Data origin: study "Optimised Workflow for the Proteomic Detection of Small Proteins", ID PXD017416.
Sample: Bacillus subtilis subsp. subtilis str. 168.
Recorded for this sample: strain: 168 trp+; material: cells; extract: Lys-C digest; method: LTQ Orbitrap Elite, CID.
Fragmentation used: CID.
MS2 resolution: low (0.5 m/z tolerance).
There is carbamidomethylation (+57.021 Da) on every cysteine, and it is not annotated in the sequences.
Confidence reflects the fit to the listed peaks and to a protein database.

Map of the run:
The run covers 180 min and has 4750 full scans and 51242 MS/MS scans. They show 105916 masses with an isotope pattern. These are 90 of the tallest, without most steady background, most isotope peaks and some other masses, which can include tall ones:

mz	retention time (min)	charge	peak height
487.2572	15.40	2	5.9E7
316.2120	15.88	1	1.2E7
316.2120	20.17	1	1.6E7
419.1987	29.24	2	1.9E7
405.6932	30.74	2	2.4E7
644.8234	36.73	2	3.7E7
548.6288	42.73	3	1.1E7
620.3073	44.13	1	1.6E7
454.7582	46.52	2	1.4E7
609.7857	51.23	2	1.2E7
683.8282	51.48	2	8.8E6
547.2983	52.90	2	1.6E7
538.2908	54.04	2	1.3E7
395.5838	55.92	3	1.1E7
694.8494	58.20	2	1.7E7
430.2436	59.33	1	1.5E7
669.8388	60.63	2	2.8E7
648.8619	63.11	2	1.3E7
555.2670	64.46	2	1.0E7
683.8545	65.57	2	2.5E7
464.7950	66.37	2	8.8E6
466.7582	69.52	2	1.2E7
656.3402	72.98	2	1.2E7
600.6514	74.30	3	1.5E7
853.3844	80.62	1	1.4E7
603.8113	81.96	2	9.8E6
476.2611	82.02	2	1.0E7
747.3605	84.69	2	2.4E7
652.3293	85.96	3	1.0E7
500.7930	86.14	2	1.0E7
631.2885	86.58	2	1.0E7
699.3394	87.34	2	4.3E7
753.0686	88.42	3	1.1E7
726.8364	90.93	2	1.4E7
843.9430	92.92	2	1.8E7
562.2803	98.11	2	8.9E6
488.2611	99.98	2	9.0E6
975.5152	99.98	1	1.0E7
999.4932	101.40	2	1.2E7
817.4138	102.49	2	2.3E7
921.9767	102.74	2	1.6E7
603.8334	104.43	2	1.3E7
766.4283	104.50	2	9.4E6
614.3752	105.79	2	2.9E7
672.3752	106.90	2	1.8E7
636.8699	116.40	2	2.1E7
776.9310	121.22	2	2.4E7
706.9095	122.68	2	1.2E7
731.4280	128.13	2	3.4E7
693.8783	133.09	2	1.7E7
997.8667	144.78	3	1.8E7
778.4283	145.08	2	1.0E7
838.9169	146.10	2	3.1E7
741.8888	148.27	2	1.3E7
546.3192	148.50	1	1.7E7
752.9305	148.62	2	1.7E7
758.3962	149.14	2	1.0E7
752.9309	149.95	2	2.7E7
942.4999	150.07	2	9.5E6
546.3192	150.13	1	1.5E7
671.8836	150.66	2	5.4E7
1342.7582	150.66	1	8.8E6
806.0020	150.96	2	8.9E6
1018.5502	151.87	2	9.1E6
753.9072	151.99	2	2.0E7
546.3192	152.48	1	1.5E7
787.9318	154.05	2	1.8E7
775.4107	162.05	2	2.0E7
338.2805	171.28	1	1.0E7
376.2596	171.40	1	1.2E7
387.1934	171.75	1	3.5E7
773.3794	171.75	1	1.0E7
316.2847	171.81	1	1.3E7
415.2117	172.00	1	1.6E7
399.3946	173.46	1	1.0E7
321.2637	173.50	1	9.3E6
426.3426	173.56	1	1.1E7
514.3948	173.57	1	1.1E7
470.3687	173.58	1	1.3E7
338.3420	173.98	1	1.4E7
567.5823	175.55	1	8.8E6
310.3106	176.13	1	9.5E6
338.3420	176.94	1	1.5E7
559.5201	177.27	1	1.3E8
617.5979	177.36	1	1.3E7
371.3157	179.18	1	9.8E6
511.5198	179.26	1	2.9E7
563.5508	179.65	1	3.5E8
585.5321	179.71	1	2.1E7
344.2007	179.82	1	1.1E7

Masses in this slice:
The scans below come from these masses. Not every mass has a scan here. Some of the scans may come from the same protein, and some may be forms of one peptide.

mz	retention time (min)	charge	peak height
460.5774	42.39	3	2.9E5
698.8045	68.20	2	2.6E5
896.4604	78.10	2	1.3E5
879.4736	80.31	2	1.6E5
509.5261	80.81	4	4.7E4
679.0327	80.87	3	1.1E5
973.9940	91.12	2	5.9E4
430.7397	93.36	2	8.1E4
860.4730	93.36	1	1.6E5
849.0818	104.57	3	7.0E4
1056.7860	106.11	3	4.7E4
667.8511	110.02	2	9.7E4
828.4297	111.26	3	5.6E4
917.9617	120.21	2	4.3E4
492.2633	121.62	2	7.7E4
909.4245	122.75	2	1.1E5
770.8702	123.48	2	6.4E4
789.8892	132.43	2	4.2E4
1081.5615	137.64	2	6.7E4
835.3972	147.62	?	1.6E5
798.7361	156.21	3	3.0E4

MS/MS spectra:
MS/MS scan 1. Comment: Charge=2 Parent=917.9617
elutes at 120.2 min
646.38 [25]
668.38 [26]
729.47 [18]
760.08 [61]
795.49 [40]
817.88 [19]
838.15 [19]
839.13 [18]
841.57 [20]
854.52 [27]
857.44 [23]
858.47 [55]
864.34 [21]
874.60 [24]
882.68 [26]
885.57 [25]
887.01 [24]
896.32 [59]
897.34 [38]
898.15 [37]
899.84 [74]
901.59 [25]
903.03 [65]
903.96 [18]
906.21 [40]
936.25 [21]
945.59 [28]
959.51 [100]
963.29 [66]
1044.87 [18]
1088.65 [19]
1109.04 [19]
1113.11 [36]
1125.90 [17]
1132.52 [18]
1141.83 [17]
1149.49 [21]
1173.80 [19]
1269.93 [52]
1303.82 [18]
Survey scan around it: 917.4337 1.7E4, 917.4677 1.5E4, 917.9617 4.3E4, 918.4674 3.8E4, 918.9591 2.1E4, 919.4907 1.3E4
Fragment annotation: {"y11": 959.51, "b8-H2O": 858.47, "b6": 646.38, "y12": 1088.65, "b7-H2O": 729.47}
Best hit: [Carbamyl]-IAAYALTEPGSGSDALGAK
Match confidence: unlikely

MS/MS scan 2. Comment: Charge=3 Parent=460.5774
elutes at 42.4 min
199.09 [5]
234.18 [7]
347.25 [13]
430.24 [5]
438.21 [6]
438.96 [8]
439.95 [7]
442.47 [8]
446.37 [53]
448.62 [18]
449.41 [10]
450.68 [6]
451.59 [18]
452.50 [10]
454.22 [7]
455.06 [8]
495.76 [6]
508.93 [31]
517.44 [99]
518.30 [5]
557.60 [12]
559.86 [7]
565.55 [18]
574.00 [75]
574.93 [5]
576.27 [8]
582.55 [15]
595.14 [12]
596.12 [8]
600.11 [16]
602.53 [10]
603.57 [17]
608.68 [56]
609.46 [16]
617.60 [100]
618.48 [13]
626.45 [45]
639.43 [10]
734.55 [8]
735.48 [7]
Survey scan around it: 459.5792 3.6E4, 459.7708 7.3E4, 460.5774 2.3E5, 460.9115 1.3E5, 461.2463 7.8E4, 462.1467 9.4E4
Fragment annotation: {"b9++": 617.60, "b7++": 517.44, "b8++": 574.00, "y7++": 448.62, "y3": 347.25, "y5": 639.43, "y2": 234.18}
Best hit: [Carbamyl]-RRQWAYELSK
Match confidence: likely

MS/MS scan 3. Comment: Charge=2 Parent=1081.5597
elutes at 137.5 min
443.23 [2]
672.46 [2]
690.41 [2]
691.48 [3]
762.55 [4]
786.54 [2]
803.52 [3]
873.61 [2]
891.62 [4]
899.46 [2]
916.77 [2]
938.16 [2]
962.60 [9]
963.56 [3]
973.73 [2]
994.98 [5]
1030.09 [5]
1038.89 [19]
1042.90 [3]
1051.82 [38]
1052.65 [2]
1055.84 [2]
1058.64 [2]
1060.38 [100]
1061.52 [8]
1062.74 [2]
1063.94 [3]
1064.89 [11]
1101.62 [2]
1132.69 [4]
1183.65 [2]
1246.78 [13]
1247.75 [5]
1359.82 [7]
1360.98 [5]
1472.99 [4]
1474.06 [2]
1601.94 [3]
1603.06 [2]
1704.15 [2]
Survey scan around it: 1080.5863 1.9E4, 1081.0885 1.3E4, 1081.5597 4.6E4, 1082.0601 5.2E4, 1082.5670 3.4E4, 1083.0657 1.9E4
Fragment annotation: nothing assigned
Best hit: unidentified

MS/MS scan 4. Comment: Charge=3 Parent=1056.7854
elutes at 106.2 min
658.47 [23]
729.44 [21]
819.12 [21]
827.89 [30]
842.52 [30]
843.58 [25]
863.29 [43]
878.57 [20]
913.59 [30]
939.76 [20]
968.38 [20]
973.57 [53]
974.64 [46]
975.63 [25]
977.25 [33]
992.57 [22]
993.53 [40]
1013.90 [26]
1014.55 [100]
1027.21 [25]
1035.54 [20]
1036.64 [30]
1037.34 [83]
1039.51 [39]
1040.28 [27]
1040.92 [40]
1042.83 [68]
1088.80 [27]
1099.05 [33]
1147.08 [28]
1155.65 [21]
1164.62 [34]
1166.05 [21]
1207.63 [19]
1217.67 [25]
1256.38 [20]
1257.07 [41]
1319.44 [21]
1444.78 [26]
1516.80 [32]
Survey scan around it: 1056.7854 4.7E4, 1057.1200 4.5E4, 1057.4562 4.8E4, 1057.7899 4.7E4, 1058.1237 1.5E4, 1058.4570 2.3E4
Fragment annotation: {"b8": 973.57, "y15++": 863.29, "y19++": 1040.92, "b7": 842.52, "b13": 1444.78, "y27+++": 1013.90, "b10": 1217.67, "b5": 658.47, "y8": 992.57, "b6": 729.44, "y7": 878.57, "y23++": 1256.38, "y10": 1207.63}
Best hit: [Carbamyl]-SERLEALMDEGGLADCGNSQNCVQSCPK
Match confidence: unlikely

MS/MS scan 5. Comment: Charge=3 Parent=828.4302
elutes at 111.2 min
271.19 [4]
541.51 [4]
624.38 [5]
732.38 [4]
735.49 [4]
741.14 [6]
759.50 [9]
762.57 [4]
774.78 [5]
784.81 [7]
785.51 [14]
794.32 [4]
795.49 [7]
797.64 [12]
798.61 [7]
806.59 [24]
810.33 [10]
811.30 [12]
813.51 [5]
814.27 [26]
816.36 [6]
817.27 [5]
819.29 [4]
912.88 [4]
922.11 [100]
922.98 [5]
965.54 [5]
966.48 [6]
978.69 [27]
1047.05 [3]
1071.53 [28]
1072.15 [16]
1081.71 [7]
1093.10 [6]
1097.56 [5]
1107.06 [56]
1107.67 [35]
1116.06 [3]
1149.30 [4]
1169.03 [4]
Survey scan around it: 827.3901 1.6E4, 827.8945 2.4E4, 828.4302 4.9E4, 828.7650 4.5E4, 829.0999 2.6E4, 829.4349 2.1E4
Fragment annotation: {"y17++": 922.11, "y20++": 1107.06, "y19++": 1071.53, "y18++": 978.69, "y7": 814.27, "y14++": 759.50, "y10": 1081.71, "b8": 966.48, "b5-NH3": 624.38, "b21++": 1169.03, "b2": 271.19, "b19-H2O++": 1047.05}
Best hit: [Carbamyl]-VKAWIPIDGTYDLGPGPRMPEK
Match confidence: unlikely
Alternatives: VK[Carbamyl]AWIPIDGTYDLGPGPRMPEK (unlikely)

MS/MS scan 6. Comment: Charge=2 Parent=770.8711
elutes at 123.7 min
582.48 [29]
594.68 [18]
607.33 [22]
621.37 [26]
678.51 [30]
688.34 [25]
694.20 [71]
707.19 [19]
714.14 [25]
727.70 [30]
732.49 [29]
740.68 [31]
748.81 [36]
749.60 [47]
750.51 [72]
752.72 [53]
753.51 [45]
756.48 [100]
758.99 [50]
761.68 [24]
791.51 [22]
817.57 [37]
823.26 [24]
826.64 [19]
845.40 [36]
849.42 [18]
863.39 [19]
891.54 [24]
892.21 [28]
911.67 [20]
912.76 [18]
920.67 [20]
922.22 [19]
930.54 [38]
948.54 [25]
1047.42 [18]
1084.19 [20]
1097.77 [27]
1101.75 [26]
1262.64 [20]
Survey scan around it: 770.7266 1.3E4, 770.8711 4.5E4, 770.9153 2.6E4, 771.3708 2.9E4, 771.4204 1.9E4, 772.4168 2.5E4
Fragment annotation: {"y6": 750.51, "b6": 678.51, "y6-H2O": 732.49, "y9": 1097.77, "y5": 621.37, "b5": 607.33, "b7": 791.51, "b11-H2O": 1262.64, "b8": 920.67, "y7": 863.39}
Best hit: [Carbamyl]-SIAEYAIECSLNK
Match confidence: unlikely

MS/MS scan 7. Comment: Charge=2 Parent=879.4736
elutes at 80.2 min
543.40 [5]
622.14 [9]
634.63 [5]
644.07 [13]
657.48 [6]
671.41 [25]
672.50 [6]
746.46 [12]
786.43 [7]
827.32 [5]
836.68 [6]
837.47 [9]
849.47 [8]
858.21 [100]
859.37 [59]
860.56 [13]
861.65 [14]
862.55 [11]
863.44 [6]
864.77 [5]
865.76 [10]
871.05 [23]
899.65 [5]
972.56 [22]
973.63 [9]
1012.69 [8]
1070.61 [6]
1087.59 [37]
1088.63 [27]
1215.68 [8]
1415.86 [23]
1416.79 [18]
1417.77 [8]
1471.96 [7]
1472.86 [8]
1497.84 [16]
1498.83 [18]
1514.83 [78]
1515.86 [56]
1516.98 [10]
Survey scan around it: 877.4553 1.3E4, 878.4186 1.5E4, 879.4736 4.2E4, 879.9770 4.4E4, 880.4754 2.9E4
Fragment annotation: {"b14": 1514.83, "b14 isotope": 1515.86, "b10": 1087.59, "b10 isotope": 1088.63, "y6": 671.41, "b13": 1415.86, "b9": 972.56, "b13 isotope": 1416.79, "b14-NH3 isotope": 1498.83, "b14-NH3": 1497.84, "b12++": 644.07, "b7": 746.46, "b9 isotope": 973.63, "b11": 1215.68, "y9": 1012.69, "y7": 786.43, "b10-NH3": 1070.61, "y6 isotope": 672.50, "y5": 543.40, "y8": 899.65}
Best hit: [Carbamyl]-GSSTRTLILDQAEVPK
Match confidence: likely

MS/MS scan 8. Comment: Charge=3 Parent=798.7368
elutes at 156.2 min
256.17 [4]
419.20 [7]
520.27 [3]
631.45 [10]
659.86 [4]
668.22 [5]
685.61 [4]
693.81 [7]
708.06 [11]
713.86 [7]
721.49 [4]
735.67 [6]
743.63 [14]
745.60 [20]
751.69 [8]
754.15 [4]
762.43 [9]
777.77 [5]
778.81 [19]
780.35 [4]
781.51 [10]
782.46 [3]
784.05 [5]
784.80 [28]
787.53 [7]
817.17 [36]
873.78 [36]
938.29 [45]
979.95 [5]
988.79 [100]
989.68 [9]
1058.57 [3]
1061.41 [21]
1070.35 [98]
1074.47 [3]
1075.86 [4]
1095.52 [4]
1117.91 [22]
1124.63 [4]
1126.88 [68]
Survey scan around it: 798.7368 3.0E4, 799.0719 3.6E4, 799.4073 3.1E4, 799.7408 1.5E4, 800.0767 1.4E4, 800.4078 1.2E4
Fragment annotation: {"y17++": 988.79, "y18++": 1070.35, "y19++": 1126.88, "y16++": 938.29, "y14++": 817.17, "y15++": 873.78, "y19-H2O++ or y19-NH3++": 1117.91, "y18-H2O++ or y18-NH3++": 1061.41, "y19-H2O+++": 745.60, "y13++": 743.63, "y18-H2O+++ or y18-NH3+++": 708.06, "b5-H2O": 631.45, "b6": 762.43, "y12++": 693.81, "y18+++": 713.86, "b3": 419.20, "y6": 668.22, "y7-NH3": 780.35, "b2": 256.17, "b19++": 1124.63, "b11-H2O++": 659.86, "b4": 520.27, "y9": 1058.57}
Best hit: [Carbamyl]-VLYTEIFVQEAFNEIEAHAK
Match confidence: probable

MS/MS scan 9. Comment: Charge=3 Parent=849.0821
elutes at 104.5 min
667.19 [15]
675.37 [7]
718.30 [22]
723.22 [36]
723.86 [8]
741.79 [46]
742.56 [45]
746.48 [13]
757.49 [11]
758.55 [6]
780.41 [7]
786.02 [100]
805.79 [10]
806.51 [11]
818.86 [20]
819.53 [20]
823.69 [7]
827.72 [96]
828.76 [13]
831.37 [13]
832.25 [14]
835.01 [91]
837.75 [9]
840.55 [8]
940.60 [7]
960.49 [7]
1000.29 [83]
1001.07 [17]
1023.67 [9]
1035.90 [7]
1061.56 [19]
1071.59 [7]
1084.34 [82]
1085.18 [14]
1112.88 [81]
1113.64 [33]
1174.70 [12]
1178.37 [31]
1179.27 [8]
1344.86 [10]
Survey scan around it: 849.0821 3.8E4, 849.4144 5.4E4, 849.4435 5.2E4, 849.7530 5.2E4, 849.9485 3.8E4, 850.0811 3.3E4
Fragment annotation: {"y22+++": 786.02, "y18++": 1000.29, "y20++": 1084.34, "y21++": 1112.88, "y20+++": 723.22, "y22++": 1178.37, "y7": 718.30, "a10": 1061.56, "y18+++": 667.19, "y19++": 1035.90, "b10-H2O": 1071.59}
Best hit: [Carbamyl]-FMGPAPMSQVRLFNAHPTGAMNK
Match confidence: unlikely

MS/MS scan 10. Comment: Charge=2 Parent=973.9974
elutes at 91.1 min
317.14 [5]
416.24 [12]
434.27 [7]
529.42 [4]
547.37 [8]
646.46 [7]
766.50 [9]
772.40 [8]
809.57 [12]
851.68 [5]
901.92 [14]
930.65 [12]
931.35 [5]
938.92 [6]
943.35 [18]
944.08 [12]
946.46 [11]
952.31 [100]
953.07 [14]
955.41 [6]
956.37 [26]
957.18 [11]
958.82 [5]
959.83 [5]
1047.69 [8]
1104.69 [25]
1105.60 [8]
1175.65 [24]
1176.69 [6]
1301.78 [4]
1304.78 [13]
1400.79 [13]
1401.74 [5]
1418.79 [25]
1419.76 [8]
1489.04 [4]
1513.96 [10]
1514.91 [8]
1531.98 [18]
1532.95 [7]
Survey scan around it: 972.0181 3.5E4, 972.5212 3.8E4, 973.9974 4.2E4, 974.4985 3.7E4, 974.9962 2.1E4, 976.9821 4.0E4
Fragment annotation: {"y13": 1418.79, "y10": 1104.69, "y11": 1175.65, "y14": 1531.98, "y17++": 901.92, "y12": 1304.78, "b13": 1400.79, "y7": 809.57, "b4": 416.24, "y8": 946.46, "b14": 1513.96, "y14++": 766.50, "y9": 1047.69, "y10 isotope": 1105.60, "y13 isotope": 1419.76, "b7": 772.40, "y5": 547.37, "y4": 434.27, "y14 isotope": 1532.95, "y6": 646.46, "y11 isotope": 1176.69, "y16++": 851.68, "b3": 317.14, "b12": 1301.78}
Best hit: [Carbamyl]-TTAVLNEAGTHYVLTGEK
Match confidence: probable

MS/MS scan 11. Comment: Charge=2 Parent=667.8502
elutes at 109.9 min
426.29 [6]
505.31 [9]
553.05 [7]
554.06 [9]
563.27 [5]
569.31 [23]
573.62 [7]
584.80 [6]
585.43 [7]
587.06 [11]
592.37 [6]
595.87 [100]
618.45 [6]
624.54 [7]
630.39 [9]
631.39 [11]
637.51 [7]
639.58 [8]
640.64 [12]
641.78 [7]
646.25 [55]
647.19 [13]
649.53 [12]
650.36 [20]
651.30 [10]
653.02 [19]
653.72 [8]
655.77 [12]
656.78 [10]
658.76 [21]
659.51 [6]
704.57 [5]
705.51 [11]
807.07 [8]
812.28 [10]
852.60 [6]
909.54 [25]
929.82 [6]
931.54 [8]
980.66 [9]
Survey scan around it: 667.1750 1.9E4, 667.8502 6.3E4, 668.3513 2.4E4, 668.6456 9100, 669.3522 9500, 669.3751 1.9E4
Fragment annotation: {"y11++": 595.87, "y8": 909.54, "prec-H2O++": 658.76, "y6": 705.51, "y11-H2O++": 587.06, "y4": 505.31, "y9": 980.66, "b6": 630.39, "b9": 931.54, "y5": 618.45, "b4": 426.29, "y7": 852.60}
Best hit: [Carbamyl]-TPIAGFSLTQEK
Match confidence: probable

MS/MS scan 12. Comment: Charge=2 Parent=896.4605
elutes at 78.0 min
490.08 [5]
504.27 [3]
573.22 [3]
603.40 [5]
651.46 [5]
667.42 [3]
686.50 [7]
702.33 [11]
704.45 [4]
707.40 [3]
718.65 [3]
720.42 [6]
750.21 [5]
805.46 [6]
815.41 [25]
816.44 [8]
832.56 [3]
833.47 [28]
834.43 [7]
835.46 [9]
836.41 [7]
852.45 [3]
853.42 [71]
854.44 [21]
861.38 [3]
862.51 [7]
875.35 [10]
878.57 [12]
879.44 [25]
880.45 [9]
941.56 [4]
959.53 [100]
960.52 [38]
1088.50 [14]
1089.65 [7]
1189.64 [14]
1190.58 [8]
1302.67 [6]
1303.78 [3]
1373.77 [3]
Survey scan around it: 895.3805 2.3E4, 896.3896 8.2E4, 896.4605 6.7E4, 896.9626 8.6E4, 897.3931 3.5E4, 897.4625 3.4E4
Fragment annotation: {"y11": 959.53, "y11 isotope": 960.52, "b8": 833.47, "b8-H2O": 815.41, "y13": 1189.64, "y12": 1088.50, "b8-H2O isotope": 816.44, "y13 isotope": 1190.58, "b8 isotope": 834.43, "y12 isotope": 1089.65, "y10": 862.51, "b7-H2O": 686.50, "y14": 1302.67, "b6": 603.40, "b7": 704.45, "y11-H2O": 941.56, "y15": 1373.77, "y14 isotope": 1303.78}
Best hit: IAAYALTEPGSGSDALGAK
Match confidence: probable

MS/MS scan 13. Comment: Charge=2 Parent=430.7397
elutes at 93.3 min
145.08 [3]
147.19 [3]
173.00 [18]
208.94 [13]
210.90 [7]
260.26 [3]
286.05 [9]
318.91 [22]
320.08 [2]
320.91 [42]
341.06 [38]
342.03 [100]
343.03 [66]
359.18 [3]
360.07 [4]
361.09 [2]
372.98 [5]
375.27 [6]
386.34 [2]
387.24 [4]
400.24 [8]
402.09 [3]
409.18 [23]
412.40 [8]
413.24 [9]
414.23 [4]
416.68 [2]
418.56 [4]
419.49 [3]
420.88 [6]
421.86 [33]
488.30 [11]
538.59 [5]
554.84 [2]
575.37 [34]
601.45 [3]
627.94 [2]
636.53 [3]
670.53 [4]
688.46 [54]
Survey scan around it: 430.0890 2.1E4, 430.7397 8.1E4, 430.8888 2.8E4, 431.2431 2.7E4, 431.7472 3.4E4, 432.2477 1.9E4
Fragment annotation: {"y6": 688.46, "y5": 575.37, "prec-H2O++": 421.86, "b1": 173.00, "y4": 488.30, "b2": 286.05, "y3": 375.27, "y2": 260.26, "a1": 145.08, "y1": 147.19}
Best hit: [Carbamyl]-ELSLDIK
Match confidence: probable

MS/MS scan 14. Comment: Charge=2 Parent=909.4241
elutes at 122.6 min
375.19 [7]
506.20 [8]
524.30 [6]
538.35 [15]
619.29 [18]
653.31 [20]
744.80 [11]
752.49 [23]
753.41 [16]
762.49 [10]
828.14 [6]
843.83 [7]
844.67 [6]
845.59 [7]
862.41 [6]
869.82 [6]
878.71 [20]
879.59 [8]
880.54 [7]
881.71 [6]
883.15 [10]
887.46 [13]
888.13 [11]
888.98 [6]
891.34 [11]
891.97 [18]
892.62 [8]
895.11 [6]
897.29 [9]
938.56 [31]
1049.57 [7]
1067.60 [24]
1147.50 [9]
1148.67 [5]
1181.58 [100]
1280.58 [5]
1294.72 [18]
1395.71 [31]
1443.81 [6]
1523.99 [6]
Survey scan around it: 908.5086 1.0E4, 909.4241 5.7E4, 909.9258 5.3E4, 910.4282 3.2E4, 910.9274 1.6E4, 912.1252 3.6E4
Fragment annotation: {"y9": 1181.58, "y11": 1395.71, "y7": 938.56, "y8": 1067.60, "y6": 752.49, "y5": 653.31, "b5-H2O": 619.29, "y10": 1294.72, "y4": 538.35, "y12++": 762.49, "b9-H2O": 1147.50, "b4-H2O": 506.20, "y3": 375.19, "y13++": 843.83, "b4": 524.30, "y12": 1523.99, "b7-H2O": 862.41, "b11": 1443.81, "b10": 1280.58}
Best hit: MYQTINEWVDYIDK
Match confidence: confident

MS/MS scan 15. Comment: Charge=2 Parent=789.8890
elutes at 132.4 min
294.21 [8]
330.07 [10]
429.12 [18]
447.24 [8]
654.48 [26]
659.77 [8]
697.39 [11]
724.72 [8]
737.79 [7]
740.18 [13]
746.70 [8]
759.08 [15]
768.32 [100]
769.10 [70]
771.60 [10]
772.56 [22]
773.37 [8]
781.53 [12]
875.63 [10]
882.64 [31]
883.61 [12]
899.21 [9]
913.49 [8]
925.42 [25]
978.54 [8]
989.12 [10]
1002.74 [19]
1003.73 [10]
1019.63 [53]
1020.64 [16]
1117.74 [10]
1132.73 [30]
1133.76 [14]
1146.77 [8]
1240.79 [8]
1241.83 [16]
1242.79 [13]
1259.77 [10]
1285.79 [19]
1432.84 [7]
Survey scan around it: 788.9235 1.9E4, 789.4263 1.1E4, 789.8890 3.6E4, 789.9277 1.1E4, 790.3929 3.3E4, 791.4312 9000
Fragment annotation: {"y8": 1019.63, "y7": 882.64, "y9": 1132.73, "y5": 654.48, "b8": 925.42, "b11": 1285.79, "b4-H2O": 429.12, "y8 isotope": 1020.64, "y9 isotope": 1133.76, "y12++": 740.18, "y7 isotope": 883.61, "b6": 697.39, "b3-H2O": 330.07, "b4": 447.24, "y11++": 659.77, "y2": 294.21, "b12": 1432.84}
Best hit: [Carbamyl]-GCSVLHLDFNVFK
Match confidence: likely

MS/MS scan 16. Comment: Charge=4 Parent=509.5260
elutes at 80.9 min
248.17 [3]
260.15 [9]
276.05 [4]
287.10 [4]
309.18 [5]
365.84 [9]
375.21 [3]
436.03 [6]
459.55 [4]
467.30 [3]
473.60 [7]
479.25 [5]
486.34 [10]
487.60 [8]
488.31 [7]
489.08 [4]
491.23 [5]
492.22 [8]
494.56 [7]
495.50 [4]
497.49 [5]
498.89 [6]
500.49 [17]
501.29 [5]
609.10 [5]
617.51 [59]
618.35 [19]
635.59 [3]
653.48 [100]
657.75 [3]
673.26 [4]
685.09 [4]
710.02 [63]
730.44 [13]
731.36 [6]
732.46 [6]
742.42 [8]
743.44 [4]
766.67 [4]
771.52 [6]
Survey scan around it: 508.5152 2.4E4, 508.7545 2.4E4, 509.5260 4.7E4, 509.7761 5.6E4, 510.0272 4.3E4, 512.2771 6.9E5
Fragment annotation: {"b11++": 653.48, "b12++": 710.02, "y5": 617.51, "y5 isotope": 618.35, "y6": 730.44, "y8++ or y4-H2O": 486.34, "y2": 260.15, "y6++": 365.84, "y12++": 732.46, "y6 isotope": 731.36, "y3": 375.21}
Best hit: M[Oxidation]NVNPIELHQLIIEDLK
Match confidence: confident

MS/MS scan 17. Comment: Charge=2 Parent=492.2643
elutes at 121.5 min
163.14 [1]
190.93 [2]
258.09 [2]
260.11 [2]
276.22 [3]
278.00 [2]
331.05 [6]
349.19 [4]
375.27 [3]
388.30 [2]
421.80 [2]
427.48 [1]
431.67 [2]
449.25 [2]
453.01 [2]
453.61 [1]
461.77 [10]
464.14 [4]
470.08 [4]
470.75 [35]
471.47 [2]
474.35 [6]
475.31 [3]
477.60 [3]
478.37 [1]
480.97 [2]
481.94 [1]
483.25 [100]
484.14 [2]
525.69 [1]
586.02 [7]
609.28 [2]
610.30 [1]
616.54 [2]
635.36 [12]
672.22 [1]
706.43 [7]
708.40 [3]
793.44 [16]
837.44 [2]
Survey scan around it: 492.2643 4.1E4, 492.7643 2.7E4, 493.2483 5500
Fragment annotation: {"prec-H2O++": 483.25, "y7": 793.44, "y5": 635.36, "y6": 706.43, "b3-H2O": 331.05, "b3": 349.19, "y2": 276.22, "b6": 708.40, "y3": 375.27, "b5": 609.28, "b2-H2O": 260.11, "b7": 837.44, "a1": 163.14}
Best hit: [Carbamyl]-FSAFIVEK
Match confidence: probable

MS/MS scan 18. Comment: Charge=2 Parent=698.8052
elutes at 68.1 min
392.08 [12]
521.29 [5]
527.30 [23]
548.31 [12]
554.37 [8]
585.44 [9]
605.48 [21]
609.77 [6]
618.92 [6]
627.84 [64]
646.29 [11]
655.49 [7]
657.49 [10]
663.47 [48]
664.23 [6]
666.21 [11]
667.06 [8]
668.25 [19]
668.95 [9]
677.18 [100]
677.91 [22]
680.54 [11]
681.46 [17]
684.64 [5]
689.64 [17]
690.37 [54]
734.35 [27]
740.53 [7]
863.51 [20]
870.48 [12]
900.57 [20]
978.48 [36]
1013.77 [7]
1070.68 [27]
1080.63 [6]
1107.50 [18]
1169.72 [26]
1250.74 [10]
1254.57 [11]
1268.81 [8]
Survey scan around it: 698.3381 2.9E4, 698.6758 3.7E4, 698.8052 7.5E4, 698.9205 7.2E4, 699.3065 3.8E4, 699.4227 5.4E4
Fragment annotation: {"y5": 677.18, "y10++": 627.84, "b5": 663.47, "y8": 978.48, "y6": 734.35, "y7": 863.51, "y9": 1107.50, "prec-H2O++": 689.64, "y4": 548.31, "y10": 1254.57, "y9++": 554.37, "y10-H2O++": 618.92}
Best hit: [Carbamyl]-VFEDEGEYTHK
Match confidence: probable

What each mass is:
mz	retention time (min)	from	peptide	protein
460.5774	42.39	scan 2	[Carbamyl]-RRQWAYELSK (uncertain)	sdhB, if the peptide is right
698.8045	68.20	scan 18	[Carbamyl]-VFEDEGEYTHK	yxiG
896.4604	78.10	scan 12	IAAYALTEPGSGSDALGAK	fadE
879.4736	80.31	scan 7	[Carbamyl]-GSSTRTLILDQAEVPK (uncertain)	fadE, if the peptide is right
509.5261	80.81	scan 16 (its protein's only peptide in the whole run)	M[Oxidation]NVNPIELHQLIIEDLK	Uncharacterized protein (A0A0D1KBY0) (rests on one peptide)
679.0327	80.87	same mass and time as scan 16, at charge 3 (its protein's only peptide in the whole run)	M[Oxidation]NVNPIELHQLIIEDLK	Uncharacterized protein (A0A0D1KBY0) (rests on one peptide)
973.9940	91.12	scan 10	[Carbamyl]-TTAVLNEAGTHYVLTGEK	fadE
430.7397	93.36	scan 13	[Carbamyl]-ELSLDIK	yxiG
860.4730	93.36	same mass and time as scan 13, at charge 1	[Carbamyl]-ELSLDIK	yxiG
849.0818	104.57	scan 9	[Carbamyl]-FMGPAPMSQVRLFNAHPTGAMNK (only a guess)	sdhB, if the peptide is right
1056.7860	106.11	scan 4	[Carbamyl]-SERLEALMDEGGLADCGNSQNCVQSCPK (only a guess)	sdhB, if the peptide is right
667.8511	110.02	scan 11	[Carbamyl]-TPIAGFSLTQEK	fadE
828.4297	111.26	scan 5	[Carbamyl]-VKAWIPIDGTYDLGPGPRMPEK (only a guess)	sdhB, if the peptide is right
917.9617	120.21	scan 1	[Carbamyl]-IAAYALTEPGSGSDALGAK (only a guess)	fadE, if the peptide is right
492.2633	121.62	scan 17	[Carbamyl]-FSAFIVEK	fadE
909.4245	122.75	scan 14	MYQTINEWVDYIDK	yxiG
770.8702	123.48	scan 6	[Carbamyl]-SIAEYAIECSLNK (only a guess)	fadE, if the peptide is right
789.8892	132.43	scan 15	[Carbamyl]-GCSVLHLDFNVFK (uncertain)	yxiG, if the peptide is right
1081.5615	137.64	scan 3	unassigned	-
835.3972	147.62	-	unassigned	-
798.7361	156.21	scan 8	[Carbamyl]-VLYTEIFVQEAFNEIEAHAK	fadE

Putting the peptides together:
- Scans 8, 10, 11, 12 and 17: 5 peptides of Probable acyl-CoA dehydrogenase (fadE, O32176). These scans cover residues 145-181, 204-211, 296-307 and 526-545 of its 594 residues. Scans 1, 6 and 7 may belong here too.
- Scans 13, 14 and 18: 3 peptides of Uncharacterized protein YxiG (yxiG, P42299). These scans cover residues 3-16 and 31-48 of its 138 residues. Scan 15 may belong here too.